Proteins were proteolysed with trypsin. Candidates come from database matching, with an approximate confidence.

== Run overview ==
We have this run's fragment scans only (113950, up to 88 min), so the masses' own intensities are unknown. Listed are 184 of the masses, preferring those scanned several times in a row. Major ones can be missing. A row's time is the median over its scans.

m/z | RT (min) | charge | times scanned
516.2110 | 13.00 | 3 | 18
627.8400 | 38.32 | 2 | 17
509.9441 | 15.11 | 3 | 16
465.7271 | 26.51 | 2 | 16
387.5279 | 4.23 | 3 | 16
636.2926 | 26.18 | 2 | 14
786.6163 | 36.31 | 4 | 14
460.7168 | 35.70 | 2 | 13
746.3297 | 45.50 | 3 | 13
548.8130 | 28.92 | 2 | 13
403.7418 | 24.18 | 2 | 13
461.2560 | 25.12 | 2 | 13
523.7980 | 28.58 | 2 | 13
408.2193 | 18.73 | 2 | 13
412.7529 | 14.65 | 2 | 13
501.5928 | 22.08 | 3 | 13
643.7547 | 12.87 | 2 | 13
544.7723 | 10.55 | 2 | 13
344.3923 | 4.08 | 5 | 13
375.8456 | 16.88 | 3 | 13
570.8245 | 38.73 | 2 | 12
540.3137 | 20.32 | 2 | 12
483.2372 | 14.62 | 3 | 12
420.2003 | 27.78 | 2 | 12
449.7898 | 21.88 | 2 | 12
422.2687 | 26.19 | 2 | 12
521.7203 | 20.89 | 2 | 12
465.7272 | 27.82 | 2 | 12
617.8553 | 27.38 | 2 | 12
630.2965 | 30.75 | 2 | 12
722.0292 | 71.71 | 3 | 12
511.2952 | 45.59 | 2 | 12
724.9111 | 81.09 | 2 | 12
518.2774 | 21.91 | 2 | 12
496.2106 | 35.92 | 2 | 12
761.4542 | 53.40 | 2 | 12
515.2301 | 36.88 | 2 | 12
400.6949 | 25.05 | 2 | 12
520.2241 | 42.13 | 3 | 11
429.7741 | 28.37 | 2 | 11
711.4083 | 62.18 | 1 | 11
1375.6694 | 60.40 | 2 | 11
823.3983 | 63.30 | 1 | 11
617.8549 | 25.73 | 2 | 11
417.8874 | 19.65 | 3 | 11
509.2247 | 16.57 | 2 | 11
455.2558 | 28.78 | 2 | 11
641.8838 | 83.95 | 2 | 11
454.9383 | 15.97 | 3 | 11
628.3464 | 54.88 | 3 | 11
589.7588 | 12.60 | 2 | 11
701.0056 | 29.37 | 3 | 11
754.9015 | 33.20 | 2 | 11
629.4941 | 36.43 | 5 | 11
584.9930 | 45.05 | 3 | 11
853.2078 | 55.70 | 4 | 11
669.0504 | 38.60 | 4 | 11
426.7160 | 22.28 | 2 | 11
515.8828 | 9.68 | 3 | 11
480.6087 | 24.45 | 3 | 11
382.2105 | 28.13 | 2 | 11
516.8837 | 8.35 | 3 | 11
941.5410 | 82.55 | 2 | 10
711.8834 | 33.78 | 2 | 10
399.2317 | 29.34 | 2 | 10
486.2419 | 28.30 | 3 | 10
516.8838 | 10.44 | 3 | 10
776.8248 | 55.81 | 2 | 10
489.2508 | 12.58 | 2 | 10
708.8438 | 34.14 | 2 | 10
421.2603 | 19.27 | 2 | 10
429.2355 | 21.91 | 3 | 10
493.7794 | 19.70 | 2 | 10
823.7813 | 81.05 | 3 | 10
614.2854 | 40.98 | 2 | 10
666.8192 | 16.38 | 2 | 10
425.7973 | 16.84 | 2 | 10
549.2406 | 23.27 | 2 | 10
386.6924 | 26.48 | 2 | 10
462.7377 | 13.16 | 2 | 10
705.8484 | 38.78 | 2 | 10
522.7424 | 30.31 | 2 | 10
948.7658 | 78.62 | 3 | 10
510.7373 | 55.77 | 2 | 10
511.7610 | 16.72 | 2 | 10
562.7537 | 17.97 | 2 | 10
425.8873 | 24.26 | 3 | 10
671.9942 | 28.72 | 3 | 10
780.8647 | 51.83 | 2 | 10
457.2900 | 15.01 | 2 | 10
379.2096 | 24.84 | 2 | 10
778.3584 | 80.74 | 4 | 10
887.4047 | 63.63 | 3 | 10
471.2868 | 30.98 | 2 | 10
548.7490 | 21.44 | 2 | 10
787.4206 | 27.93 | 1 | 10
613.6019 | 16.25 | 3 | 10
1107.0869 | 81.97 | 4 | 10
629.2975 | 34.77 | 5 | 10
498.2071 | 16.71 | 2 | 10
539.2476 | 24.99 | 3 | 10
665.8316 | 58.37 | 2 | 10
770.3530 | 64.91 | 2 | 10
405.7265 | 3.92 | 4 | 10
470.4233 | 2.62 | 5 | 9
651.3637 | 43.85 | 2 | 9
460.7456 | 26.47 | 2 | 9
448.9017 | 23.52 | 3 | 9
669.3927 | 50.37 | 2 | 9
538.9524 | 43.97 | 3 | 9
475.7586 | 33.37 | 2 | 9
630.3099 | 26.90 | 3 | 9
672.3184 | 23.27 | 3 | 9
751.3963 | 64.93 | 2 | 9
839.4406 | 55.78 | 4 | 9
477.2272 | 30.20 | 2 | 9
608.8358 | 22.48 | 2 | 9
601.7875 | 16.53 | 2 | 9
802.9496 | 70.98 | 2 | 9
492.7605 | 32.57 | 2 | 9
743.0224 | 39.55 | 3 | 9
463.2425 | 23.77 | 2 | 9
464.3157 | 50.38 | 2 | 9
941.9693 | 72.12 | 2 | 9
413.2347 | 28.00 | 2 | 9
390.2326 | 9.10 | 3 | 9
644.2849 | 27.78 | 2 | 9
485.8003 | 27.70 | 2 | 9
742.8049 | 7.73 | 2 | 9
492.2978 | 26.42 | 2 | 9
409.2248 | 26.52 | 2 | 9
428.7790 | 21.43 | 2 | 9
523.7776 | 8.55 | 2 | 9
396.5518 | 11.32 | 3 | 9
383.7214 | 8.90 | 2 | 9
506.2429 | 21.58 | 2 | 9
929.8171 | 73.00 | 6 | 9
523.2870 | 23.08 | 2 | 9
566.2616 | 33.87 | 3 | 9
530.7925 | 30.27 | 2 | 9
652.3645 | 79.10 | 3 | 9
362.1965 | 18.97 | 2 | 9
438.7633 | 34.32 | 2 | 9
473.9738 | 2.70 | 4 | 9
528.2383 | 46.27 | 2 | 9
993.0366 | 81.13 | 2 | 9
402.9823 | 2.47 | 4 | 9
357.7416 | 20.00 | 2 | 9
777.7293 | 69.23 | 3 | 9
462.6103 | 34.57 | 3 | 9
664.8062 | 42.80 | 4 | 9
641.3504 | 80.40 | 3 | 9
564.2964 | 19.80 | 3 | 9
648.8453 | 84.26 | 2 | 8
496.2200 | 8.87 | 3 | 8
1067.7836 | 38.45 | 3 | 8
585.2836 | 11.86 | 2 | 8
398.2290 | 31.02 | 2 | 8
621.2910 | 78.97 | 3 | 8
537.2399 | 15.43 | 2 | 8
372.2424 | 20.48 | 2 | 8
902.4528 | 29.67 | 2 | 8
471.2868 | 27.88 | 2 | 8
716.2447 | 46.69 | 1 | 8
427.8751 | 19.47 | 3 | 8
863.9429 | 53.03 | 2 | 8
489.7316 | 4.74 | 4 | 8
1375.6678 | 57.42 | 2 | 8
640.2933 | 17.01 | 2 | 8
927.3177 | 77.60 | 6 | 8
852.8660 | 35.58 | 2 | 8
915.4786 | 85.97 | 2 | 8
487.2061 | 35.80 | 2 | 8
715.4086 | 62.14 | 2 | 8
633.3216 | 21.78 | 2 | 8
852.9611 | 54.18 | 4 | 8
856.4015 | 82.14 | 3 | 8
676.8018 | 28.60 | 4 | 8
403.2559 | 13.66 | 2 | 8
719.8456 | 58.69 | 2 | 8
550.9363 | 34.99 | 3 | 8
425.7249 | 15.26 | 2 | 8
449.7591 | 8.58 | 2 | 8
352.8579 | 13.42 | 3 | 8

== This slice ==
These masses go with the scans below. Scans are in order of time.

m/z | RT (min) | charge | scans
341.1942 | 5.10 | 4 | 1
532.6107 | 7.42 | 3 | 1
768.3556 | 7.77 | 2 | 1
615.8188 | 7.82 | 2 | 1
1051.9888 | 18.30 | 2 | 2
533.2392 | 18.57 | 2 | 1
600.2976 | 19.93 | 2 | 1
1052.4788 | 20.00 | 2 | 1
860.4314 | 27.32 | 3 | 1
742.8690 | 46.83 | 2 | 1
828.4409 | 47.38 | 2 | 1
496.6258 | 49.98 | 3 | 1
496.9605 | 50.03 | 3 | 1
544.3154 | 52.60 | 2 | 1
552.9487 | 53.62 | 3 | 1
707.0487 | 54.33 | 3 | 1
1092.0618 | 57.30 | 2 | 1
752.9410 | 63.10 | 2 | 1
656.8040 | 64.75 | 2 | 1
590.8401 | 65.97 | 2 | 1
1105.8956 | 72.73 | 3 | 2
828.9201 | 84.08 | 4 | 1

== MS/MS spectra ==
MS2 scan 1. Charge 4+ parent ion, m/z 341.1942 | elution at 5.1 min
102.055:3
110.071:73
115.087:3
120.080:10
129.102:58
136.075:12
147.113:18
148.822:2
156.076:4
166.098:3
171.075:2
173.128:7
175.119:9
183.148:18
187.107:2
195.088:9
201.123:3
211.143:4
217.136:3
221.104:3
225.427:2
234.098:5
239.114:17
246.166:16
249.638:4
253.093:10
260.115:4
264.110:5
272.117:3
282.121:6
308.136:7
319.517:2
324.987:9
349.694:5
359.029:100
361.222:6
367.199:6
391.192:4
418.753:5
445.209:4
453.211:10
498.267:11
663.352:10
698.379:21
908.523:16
Peak annotations:
110.071 → immonium H
129.102 → y1-H2O
147.113 → y1
221.104 → b2-H2O
239.114 → b2
249.638 → y4 2+
308.136 → b3-H2O
349.694 → y6 2+
367.199 → b7-H2O 2+
453.211 → internal SIHD
498.267 → y4
698.379 → y6
908.523 → y8
Possible peptides:
* HTSKPISIHDVK	90%

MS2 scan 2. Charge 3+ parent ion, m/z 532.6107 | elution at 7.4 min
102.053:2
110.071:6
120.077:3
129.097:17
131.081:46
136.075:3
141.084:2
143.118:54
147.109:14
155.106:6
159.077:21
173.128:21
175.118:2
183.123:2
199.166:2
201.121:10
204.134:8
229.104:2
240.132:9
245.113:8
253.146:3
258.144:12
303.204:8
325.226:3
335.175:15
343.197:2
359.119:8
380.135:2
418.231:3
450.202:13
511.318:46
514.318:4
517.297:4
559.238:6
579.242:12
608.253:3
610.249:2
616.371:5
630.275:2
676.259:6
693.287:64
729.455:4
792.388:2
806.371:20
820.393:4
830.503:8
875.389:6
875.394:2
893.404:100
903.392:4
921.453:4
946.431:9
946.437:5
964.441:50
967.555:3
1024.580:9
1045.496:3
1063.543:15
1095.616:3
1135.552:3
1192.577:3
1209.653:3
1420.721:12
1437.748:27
Peak annotations:
110.071 → immonium H
131.081 → a2
159.077 → b2
303.204 → y3
418.231 → y4
517.297 → y5
616.371 → y6
729.455 → y7
830.503 → y8
967.555 → y9
1024.580 → y10
1095.616 → y11
1209.653 → y12
1420.721 → y15-NH3
1437.748 → y15
Possible peptides:
* SAGGNNAGHTIVVDGVK	99%
Looks chimeric with: VASINEDMGK (2+, m/z 532.26): y2 204.134, b3 258.144, y3 335.175, y4 450.202, y5 579.242, y6 693.287, y7 806.371, y8 893.404, y9 964.441

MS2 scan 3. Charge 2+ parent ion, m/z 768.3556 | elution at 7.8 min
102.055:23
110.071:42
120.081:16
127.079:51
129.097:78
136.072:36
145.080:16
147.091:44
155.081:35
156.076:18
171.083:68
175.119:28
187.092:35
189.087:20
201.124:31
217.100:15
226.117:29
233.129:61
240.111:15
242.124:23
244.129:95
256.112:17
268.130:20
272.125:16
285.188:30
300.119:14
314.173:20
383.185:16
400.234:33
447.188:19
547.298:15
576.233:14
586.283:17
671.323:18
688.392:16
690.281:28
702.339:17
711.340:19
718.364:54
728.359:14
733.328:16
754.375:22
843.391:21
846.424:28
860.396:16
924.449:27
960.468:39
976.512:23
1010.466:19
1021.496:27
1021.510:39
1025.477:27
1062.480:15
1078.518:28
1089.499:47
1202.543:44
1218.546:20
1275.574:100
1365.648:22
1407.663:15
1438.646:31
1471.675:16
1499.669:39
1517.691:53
Peak annotations:
102.055 → immonium E
120.081 → immonium F
175.119 → y1
233.129 → a2
400.234 → y3
447.188 → b4
547.298 → y4
576.233 → b5
690.281 → b6
718.364 → y6
846.424 → y7
960.468 → y8
1089.499 → y9
1218.546 → y10
1275.574 → y11
1438.646 → y12
Possible peptides:
* PYGEENQGNFPQR	90%

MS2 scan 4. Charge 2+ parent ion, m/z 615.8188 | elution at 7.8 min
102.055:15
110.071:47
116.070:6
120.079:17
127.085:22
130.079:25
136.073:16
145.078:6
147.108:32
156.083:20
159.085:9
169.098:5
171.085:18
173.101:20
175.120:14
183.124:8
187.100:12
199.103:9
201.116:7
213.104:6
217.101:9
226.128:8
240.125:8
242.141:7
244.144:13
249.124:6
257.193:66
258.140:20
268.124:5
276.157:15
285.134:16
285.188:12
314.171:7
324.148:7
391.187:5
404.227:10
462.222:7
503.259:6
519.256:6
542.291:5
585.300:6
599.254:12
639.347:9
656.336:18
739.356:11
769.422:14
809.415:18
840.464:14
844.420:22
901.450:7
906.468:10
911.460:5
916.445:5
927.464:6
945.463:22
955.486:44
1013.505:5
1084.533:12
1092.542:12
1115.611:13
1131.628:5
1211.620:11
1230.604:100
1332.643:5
Peak annotations:
102.055 → immonium E
244.144 → a2
276.157 → y2
391.187 → y3
462.222 → y4
585.300 → b5
656.336 → b6
769.422 → b7
840.464 → b8
955.486 → b9
1084.533 → b10
1115.611 → y10
Possible peptides:
* DREAIAIADEK	99%

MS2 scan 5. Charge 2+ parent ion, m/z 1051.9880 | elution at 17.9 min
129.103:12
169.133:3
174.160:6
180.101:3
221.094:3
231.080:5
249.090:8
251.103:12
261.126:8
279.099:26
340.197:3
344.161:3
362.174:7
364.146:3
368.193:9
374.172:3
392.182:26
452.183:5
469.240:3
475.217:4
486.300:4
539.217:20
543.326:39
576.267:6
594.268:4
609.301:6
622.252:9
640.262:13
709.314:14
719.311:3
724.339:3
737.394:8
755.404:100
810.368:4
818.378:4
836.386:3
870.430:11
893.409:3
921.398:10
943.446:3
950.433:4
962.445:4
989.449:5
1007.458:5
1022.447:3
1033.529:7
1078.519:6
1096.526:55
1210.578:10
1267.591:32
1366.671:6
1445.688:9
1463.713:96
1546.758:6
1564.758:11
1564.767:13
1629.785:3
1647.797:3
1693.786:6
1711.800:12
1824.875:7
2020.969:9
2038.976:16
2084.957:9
Peak annotations:
129.103 → y1-H2O
221.094 → internal M[Oxidation]T-CO
231.080 → internal M[Oxidation]T-H2O
249.090 → internal M[Oxidation]T
251.103 → a2
261.126 → internal IM[Oxidation]
279.099 → b2
340.197 → internal PNK
362.174 → internal IM[Oxidation]T
368.193 → internal PVGN
374.172 → b3-H2O
392.182 → b3
475.217 → b4-CH4SO
486.300 → y4
539.217 → b4
543.326 → y5
576.267 → b5-CH4SO
609.301 → internal PDGPNK
622.252 → b5-H2O
640.262 → b5
719.311 → b6-H2O
737.394 → y7-H2O
755.404 → y7
818.378 → b7-H2O
836.386 → b7
870.430 → y8
893.409 → b8
943.446 → b9-CH4SO
989.449 → b9-H2O
1007.458 → b9
1078.519 → y10-H2O
1096.526 → y10
1210.578 → y11
1267.591 → y12
1366.671 → y13
1445.688 → y14-H2O
1463.713 → y14
1546.758 → y15-H2O
1564.758 → y15
1647.797 → y16-CH4SO
1693.786 → y16-H2O
1711.800 → y16
1824.875 → y17
Possible peptides:
* DYIM[Oxidation]TPVGNPEDPDGPNKK	99%

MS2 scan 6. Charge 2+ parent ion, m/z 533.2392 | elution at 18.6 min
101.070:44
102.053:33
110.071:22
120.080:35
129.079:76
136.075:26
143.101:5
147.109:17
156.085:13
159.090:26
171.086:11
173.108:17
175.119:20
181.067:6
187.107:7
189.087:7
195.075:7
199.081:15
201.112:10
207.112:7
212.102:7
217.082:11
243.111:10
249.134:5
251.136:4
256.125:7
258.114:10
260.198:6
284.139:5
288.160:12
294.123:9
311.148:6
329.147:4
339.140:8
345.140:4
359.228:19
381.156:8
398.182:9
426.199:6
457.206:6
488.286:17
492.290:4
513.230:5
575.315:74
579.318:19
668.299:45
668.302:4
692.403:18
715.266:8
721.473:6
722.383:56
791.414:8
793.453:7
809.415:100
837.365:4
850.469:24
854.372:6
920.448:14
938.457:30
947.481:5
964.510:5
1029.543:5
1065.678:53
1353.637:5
Peak annotations:
110.071 → immonium H
159.090 → immonium W
195.075 → b2-NH3
212.102 → b2
243.111 → y2
381.156 → b3-NH3
398.182 → b3
457.206 → y4
668.299 → y6
837.365 → y7-NH3
854.372 → y7
Possible peptides:
* NPWPNVDSH	55%

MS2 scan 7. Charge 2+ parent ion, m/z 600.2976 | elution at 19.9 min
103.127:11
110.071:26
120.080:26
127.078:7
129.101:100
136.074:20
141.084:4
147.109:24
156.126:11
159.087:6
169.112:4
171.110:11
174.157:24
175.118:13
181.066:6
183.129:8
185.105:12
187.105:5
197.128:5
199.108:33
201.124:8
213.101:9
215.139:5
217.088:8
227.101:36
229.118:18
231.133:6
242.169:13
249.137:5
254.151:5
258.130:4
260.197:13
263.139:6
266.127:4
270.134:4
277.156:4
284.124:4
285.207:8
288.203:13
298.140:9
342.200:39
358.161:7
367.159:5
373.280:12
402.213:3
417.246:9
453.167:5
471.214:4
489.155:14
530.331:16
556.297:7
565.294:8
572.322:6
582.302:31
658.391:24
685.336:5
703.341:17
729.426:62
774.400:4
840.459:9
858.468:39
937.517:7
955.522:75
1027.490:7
Peak annotations:
175.118 → y1
288.203 → y2
298.140 → internal PEA
417.246 → y3
453.167 → b4-H2O
530.331 → y4
658.391 → y5
729.426 → y6
840.459 → y7-H2O
858.468 → y7
937.517 → y8-H2O
955.522 → y8
Possible peptides:
* EDPEAQIELR	99%

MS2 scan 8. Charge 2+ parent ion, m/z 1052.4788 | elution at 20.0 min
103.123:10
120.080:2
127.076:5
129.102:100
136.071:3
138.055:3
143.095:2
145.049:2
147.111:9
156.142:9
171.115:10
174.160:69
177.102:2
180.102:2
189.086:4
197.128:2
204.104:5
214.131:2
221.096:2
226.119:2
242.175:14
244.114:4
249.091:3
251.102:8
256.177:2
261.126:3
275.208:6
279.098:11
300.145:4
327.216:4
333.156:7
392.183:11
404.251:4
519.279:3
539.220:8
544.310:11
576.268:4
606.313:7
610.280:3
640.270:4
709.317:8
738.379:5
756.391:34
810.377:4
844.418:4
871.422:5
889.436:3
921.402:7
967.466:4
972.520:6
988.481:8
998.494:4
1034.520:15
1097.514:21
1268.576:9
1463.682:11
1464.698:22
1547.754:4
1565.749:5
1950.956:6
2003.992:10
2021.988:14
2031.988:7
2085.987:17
Against scan 5, the neutral mass is about 0.98 Da heavier. The peaks in common include scan 5's b2, b3, b4 and b5. Shifted by that mass: scan 5's y5 to 544.310, y7 to 756.391, y8 to 871.422, y10 to 1097.514, y12 to 1268.576.
Peak annotations:
129.102 → y1-H2O
147.111 → y1
251.102 → a2
275.208 → y2
279.098 → b2
392.183 → b3
539.220 → b4
544.310 → y5
576.268 → b5-CH4SO
610.280 → internal PDGPN[Deamidated]K
640.270 → b5
738.379 → y7-H2O
756.391 → y7
871.422 → y8
1097.514 → y10
1268.576 → y12
1464.698 → y14
1565.749 → y15
Possible peptides:
* DYIM[Oxidation]TPVGNPEDPDGPN[Deamidated]KK	95%

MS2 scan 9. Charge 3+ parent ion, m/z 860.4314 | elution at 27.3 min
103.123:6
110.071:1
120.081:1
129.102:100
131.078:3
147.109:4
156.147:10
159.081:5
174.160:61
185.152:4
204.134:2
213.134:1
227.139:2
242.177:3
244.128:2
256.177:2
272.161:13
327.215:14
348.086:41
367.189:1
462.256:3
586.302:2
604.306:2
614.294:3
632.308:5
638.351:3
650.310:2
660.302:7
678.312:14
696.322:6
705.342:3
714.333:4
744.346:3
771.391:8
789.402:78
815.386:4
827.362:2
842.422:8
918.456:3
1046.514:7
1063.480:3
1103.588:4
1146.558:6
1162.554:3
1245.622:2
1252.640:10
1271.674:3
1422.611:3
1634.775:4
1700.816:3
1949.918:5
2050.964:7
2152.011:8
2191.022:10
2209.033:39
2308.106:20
Peak annotations:
110.071 → immonium H
129.102 → y1-H2O
244.128 → y2-H2O
272.161 → b3
462.256 → y4
705.342 → y6
918.456 → y8
1146.558 → y10
1245.622 → y11
1634.775 → y14
1949.918 → y17
2050.964 → y18
2152.011 → y19
2191.022 → y20-H2O
2209.033 → y20
2308.106 → y21
Possible peptides:
* SAIVGTTSEVHDHVVENVNELSDK	90%

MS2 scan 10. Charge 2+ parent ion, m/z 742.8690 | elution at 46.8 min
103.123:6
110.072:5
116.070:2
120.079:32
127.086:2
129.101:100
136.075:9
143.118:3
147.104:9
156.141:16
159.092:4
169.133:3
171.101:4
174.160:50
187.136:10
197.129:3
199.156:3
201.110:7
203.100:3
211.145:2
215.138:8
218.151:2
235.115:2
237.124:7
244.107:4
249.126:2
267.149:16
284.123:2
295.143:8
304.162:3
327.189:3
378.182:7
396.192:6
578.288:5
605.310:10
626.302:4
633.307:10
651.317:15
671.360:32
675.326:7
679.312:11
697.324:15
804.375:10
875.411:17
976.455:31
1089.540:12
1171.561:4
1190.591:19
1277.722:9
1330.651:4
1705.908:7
Peak annotations:
120.079 → immonium F
267.149 → a2
295.143 → b2
304.162 → y2
378.182 → b3-H2O
396.192 → b3
675.326 → y5
804.375 → y6
875.411 → y7
976.455 → y8
1089.540 → y9
1190.591 → y10
Possible peptides:
* FFTLTAEEIEER	99%

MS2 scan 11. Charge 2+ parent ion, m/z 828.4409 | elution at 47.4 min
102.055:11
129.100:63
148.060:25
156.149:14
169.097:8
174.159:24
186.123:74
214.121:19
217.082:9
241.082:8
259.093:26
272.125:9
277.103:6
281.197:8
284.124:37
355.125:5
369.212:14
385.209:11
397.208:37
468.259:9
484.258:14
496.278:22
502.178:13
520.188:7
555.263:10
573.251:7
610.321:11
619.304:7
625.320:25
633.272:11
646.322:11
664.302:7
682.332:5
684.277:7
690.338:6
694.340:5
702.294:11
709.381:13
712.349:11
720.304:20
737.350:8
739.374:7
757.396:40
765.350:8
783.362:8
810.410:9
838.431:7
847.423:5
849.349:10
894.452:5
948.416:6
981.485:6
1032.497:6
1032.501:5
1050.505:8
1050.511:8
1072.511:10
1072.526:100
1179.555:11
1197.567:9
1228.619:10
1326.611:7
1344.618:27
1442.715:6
Peak annotations:
102.055 → immonium E
619.304 → y5
847.423 → y7
1072.526 → y9
1228.619 → y11
1326.611 → y12-NH3
1442.715 → y13
Possible peptides:
* LVVDGVPQLDIDESR at M+1	60%

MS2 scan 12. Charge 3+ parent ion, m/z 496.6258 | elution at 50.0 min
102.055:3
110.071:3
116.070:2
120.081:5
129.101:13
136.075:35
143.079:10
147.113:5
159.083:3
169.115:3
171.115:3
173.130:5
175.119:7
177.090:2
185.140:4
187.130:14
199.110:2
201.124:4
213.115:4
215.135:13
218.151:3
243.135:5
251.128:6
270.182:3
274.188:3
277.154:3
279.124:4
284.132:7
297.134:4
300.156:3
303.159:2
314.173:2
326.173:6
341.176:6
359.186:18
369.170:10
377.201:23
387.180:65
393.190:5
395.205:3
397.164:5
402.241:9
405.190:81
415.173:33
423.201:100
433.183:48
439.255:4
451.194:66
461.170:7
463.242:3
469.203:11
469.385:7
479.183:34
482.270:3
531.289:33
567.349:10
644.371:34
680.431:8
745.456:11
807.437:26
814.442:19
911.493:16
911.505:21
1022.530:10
Peak annotations:
102.055 → immonium E
136.075 → immonium Y
175.119 → y1
274.188 → y2
314.173 → y5-NH3 2+
402.241 → y3
531.289 → y4
567.349 → b5
644.371 → y5
680.431 → b6
807.437 → y6
Possible peptides:
* LKDPLLYLEQVR at M+1	99%

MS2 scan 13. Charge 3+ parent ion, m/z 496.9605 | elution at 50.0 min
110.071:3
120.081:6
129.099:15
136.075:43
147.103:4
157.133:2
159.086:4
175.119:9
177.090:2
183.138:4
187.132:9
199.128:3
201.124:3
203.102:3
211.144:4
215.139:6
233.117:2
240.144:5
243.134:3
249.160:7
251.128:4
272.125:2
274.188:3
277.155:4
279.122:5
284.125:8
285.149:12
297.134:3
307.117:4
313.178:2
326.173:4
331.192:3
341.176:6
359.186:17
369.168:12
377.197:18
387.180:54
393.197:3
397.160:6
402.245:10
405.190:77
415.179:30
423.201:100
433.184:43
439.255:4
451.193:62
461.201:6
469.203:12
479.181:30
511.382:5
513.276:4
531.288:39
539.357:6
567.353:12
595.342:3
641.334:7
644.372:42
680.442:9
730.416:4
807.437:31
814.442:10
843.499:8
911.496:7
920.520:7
Peak annotations:
136.075 → immonium Y
175.119 → y1
274.188 → y2
326.173 → internal DPL
402.245 → y3
439.255 → internal DPLL
513.276 → y4-H2O
531.288 → y4
539.357 → a5
567.353 → b5
644.372 → y5
680.442 → b6
807.437 → y6
843.499 → b7
920.520 → y7
Possible peptides:
* LKDPLLYLEQVR at M+2	99%

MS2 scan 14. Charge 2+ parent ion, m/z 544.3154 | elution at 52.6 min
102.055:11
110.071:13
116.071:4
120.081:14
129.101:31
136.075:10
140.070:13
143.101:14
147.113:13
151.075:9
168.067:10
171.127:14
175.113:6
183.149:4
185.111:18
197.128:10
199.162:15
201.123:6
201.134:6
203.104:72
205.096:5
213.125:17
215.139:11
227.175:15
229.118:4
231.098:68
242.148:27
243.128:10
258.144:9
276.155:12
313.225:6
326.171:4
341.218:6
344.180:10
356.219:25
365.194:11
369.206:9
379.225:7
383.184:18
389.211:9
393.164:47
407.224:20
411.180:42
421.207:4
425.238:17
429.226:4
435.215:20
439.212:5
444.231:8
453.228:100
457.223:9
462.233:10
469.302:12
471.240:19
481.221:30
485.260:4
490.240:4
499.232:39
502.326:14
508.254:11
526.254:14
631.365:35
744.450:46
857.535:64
Peak annotations:
102.055 → immonium E
129.101 → y1-H2O
147.113 → y1
203.104 → a2
231.098 → b2
258.144 → y2-H2O
276.155 → y2
326.171 → b3-H2O
344.180 → b3
356.219 → internal ELI
469.302 → internal LIEL
485.260 → internal ELIE
502.326 → y4
631.365 → y5
744.450 → y6
857.535 → y7
Possible peptides:
* TELIELLEK	99%

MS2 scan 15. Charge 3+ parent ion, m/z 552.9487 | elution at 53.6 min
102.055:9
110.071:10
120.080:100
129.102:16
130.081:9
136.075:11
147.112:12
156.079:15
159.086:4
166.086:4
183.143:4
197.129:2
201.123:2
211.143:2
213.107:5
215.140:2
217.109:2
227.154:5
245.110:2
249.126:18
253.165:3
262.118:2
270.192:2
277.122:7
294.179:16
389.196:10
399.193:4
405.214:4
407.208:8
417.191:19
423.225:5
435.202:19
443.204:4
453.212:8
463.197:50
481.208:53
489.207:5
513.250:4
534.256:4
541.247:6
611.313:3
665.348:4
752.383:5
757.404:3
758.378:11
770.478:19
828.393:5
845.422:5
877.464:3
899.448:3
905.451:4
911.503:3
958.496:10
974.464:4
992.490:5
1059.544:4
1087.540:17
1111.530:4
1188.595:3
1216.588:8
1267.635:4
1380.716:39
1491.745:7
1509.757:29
Peak annotations:
102.055 → immonium E
120.080 → immonium F
129.102 → y1-H2O
147.112 → y1
201.123 → internal SL
249.126 → a2
270.192 → internal LR
277.122 → b2
294.179 → y2
405.214 → y3-H2O
423.225 → y3
534.256 → y4-H2O
665.348 → y5
752.383 → y6
758.378 → b6
899.448 → y7
905.451 → b7
974.464 → b8-H2O
992.490 → b8
1087.540 → b9-H2O
1111.530 → y9
1216.588 → b10-H2O
1267.635 → y10
1380.716 → y11
1491.745 → y12-H2O
1509.757 → y12
Possible peptides:
* FELRPDFSLEEFK	99%

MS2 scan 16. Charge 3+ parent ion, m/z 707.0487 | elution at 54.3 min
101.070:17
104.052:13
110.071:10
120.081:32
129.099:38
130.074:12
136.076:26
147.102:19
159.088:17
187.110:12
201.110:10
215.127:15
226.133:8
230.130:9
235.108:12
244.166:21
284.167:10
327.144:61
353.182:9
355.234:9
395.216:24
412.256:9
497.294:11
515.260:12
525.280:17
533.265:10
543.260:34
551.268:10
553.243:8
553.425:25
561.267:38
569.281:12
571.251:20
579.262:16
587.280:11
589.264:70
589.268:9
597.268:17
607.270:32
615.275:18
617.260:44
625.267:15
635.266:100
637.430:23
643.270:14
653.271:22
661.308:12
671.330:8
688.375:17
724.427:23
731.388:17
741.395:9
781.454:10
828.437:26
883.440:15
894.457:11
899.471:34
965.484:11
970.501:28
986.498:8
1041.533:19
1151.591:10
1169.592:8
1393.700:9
Peak annotations:
101.070 → immonium Q
104.052 → immonium M
136.076 → immonium Y
244.166 → y2
731.388 → y7
781.454 → b9
894.457 → y8
965.484 → y9
Possible peptides:
* IVLAGGAQAVAAMAYGTETVPK at M+1	60%

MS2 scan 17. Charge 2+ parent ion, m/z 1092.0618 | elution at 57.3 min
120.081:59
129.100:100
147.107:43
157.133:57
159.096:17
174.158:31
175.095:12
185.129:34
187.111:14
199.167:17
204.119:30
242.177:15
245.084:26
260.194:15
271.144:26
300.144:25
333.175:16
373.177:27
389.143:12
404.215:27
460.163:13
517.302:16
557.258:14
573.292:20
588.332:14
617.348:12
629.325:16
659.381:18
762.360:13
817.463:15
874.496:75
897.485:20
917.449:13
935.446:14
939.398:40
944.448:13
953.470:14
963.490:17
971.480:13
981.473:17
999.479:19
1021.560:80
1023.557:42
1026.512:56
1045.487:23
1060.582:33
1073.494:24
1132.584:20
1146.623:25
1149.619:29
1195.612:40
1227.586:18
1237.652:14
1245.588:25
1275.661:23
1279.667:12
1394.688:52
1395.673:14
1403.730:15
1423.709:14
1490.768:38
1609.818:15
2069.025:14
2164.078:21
Peak annotations:
120.081 → immonium F
187.111 → y2-NH3
333.175 → y3
404.215 → y4
517.302 → y5
588.332 → y6
629.325 → b6
659.381 → y7
1073.494 → b11-NH3
1237.652 → y13
1423.709 → y15
Possible peptides:
* IKDTNGAGDAFAGGFVAALAEGK at M+3	85%

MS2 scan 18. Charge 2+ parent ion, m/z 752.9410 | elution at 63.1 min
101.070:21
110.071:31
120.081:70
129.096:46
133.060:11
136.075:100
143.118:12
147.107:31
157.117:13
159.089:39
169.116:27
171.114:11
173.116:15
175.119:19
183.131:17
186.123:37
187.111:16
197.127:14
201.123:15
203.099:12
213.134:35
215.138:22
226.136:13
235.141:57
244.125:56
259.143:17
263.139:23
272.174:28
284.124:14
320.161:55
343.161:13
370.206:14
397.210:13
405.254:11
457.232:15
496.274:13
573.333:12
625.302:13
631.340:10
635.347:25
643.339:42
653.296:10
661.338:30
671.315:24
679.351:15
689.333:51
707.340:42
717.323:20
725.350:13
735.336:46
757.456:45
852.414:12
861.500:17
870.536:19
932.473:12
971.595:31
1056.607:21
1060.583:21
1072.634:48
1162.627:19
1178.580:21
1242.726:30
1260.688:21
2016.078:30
Peak annotations:
101.070 → immonium Q
136.075 → immonium Y
235.141 → a2
263.139 → b2
320.161 → b3
370.206 → internal LANA
573.333 → y5
635.347 → b6
757.456 → y7
861.500 → b8
870.536 → y8
971.595 → y9
1072.634 → y10
1242.726 → y12
Possible peptides:
* VYGLTTILANAIQK	99%

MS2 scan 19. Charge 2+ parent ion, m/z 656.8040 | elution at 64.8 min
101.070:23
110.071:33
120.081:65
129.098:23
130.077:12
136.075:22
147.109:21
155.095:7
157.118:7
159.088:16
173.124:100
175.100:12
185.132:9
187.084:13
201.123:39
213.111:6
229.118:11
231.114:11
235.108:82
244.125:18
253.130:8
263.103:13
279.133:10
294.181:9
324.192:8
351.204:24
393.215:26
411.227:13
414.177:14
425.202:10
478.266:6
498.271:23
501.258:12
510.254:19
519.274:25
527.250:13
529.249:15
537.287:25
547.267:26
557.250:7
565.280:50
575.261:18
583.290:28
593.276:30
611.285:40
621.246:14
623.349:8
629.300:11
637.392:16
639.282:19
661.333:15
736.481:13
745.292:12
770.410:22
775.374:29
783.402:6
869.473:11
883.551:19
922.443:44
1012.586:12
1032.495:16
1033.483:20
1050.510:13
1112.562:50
Peak annotations:
101.070 → immonium Q
120.081 → immonium F
136.075 → immonium Y
235.108 → a2
263.103 → b2
294.181 → y2
351.204 → y3
498.271 → y4
661.333 → y5
775.374 → y6
922.443 → y7
1033.483 → y8-NH3
1050.510 → y8
Possible peptides:
* DFQFNYFGFK	99%

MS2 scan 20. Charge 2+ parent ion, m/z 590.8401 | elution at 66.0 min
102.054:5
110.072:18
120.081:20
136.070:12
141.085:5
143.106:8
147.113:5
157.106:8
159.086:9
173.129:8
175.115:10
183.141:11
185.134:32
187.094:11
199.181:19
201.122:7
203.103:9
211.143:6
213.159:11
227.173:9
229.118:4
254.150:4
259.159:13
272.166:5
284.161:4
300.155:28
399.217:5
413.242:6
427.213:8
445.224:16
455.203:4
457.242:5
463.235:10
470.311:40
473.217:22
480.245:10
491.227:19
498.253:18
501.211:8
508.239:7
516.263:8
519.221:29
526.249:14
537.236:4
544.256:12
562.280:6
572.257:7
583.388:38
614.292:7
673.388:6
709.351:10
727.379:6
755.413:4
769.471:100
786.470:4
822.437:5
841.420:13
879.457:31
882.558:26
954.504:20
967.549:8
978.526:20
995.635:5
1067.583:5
Peak annotations:
102.054 → immonium E
120.081 → immonium F
199.181 → a2
227.173 → b2
614.292 → y4
727.379 → y5
841.420 → y6
954.504 → y7
1067.583 → y8
Possible peptides:
* LLLNLFEYR	90%
Looks chimeric with: ADLLWIPVVR (2+, m/z 591.36): b3 300.155, b4 413.242, y4 470.311, y5 583.388, y6 769.471, y7 882.558, y8 995.635

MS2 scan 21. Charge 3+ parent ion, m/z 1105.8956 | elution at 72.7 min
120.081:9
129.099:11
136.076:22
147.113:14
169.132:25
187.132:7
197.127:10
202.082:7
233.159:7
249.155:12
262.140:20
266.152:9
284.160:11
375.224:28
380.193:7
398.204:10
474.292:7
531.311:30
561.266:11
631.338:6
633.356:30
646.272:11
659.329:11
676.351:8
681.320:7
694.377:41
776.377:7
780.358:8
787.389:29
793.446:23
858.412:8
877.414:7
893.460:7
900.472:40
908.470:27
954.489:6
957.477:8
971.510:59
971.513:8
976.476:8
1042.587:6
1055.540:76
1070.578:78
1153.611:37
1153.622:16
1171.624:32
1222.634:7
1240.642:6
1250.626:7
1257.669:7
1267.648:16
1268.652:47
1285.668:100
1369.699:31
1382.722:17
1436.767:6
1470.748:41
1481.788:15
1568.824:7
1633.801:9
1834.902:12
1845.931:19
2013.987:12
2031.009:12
Peak annotations:
120.081 → immonium F
136.076 → immonium Y
147.113 → y1
169.132 → internal PV-CO
197.127 → internal PV
202.082 → internal SN
262.140 → y2
266.152 → internal PVS-H2O
284.160 → internal PVS
375.224 → y3
398.204 → internal NPVS
474.292 → y4
531.311 → y5
561.266 → internal PVSNY
631.338 → a5
659.329 → b5
676.351 → y12-H2O 2+
694.377 → y6
787.389 → b6
793.446 → y7
900.472 → b7
908.470 → y8
954.489 → b8-NH3
971.510 → b8
1042.587 → a9
1055.540 → y9
1070.578 → b9
1153.611 → b10-H2O
1171.624 → b10
1257.669 → a11
1267.648 → b11-H2O
1268.652 → y11
1285.668 → b11
1369.699 → y12
1382.722 → b12
1470.748 → y13
1481.788 → b13
1568.824 → b14
1633.801 → y14
1845.931 → b16
2013.987 → y18-NH3
2031.009 → y18
Possible peptides:
* LFFNHQLAVTNPVSNYTTNVFDVYGVIDK	99%

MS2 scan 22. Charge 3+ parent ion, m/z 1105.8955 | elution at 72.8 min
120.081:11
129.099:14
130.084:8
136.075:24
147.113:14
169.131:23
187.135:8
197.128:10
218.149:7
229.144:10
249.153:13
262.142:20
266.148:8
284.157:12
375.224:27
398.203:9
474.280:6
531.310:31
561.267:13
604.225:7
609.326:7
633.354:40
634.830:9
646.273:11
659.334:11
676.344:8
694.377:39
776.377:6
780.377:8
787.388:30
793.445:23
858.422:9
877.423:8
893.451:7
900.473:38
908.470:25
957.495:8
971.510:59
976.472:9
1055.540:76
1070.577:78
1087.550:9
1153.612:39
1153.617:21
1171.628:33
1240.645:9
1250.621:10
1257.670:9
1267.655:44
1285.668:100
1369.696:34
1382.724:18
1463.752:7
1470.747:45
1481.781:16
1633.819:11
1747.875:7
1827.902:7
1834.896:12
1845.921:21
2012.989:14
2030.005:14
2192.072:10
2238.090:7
Same precursor as scan 21 and at about the same time. Recurring here: that scan's y5, y6, y7, y8, y9, y12, y13 and y14.
Peak annotations:
120.081 → immonium F
130.084 → y1-NH3
136.075 → immonium Y
147.113 → y1
197.128 → internal PV
262.142 → y2
375.224 → y3
398.203 → internal NPVS
531.310 → y5
561.267 → internal PVSNY
634.830 → y11 2+
659.334 → b5
676.344 → y12-H2O 2+
694.377 → y6
787.388 → b6
793.445 → y7
900.473 → b7
908.470 → y8
971.510 → b8
1055.540 → y9
1070.577 → b9
1153.617 → b10-H2O
1171.628 → b10
1257.670 → a11
1267.655 → b11-H2O
1285.668 → b11
1369.696 → y12
1382.724 → b12
1470.747 → y13
1481.781 → b13
1633.819 → y14
1827.902 → b16-H2O
1834.896 → y16
1845.921 → b16
2012.989 → y18-H2O
2030.005 → b18-H2O
Possible peptides:
* LFFNHQLAVTNPVSNYTTNVFDVYGVIDK	99%

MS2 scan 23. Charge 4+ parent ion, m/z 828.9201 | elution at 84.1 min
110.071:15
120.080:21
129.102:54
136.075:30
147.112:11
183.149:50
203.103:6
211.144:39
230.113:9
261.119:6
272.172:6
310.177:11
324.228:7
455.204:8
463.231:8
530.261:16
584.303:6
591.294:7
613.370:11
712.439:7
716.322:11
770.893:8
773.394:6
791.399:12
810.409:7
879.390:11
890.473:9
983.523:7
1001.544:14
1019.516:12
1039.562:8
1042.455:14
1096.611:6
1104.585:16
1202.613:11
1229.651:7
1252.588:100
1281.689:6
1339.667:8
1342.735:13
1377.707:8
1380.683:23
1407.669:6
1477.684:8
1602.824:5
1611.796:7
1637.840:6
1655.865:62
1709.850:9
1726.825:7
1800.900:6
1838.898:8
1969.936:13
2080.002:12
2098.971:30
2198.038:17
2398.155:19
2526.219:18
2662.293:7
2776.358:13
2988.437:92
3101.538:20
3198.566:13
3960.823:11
Peak annotations:
110.071 → immonium H
129.102 → y1-H2O
136.075 → immonium Y
147.112 → y1
183.149 → a2
211.144 → b2
310.177 → y2
324.228 → b3
463.231 → internal PDLH
530.261 → y4
716.322 → y6
879.390 → y7
983.523 → b9-H2O
1001.544 → b9
1042.455 → y8
1096.611 → b10-H2O
1252.588 → y10
1342.735 → b12
1380.683 → y11
1602.824 → b14
1709.850 → y14
1800.900 → b16-H2O
1838.898 → y15
1969.936 → y16
2098.971 → y17
2198.038 → y18
2398.155 → y20
2526.219 → y21
2776.358 → y23
2988.437 → y25
3101.538 → y26
3198.566 → y27
Possible peptides:
* LPLPDLHQSLVEMEESLKPLYYADGYYK at M+1	99%

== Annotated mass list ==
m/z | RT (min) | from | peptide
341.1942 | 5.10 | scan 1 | HTSKPISIHDVK
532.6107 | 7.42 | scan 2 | SAGGNNAGHTIVVDGVK
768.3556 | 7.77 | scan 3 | PYGEENQGNFPQR
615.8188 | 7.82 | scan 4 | DREAIAIADEK
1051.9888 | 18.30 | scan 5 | DYIM[Oxidation]TPVGNPEDPDGPNKK
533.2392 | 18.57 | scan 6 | NPWPNVDSH (uncertain)
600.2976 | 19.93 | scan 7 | EDPEAQIELR
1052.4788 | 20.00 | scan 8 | DYIM[Oxidation]TPVGNPEDPDGPN[Deamidated]KK
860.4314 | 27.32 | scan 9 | SAIVGTTSEVHDHVVENVNELSDK
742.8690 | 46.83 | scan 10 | FFTLTAEEIEER
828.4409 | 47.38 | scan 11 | LVVDGVPQLDIDESR at M+1 (uncertain)
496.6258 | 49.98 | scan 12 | LKDPLLYLEQVR at M+1
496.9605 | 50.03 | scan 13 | LKDPLLYLEQVR at M+2
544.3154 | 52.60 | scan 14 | TELIELLEK
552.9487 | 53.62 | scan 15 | FELRPDFSLEEFK
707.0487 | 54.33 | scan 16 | IVLAGGAQAVAAMAYGTETVPK at M+1 (uncertain)
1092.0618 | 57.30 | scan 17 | IKDTNGAGDAFAGGFVAALAEGK at M+3
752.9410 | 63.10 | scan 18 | VYGLTTILANAIQK
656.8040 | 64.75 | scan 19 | DFQFNYFGFK
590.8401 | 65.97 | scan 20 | LLLNLFEYR
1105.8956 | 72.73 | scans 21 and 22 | LFFNHQLAVTNPVSNYTTNVFDVYGVIDK
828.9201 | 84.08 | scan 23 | LPLPDLHQSLVEMEESLKPLYYADGYYK at M+1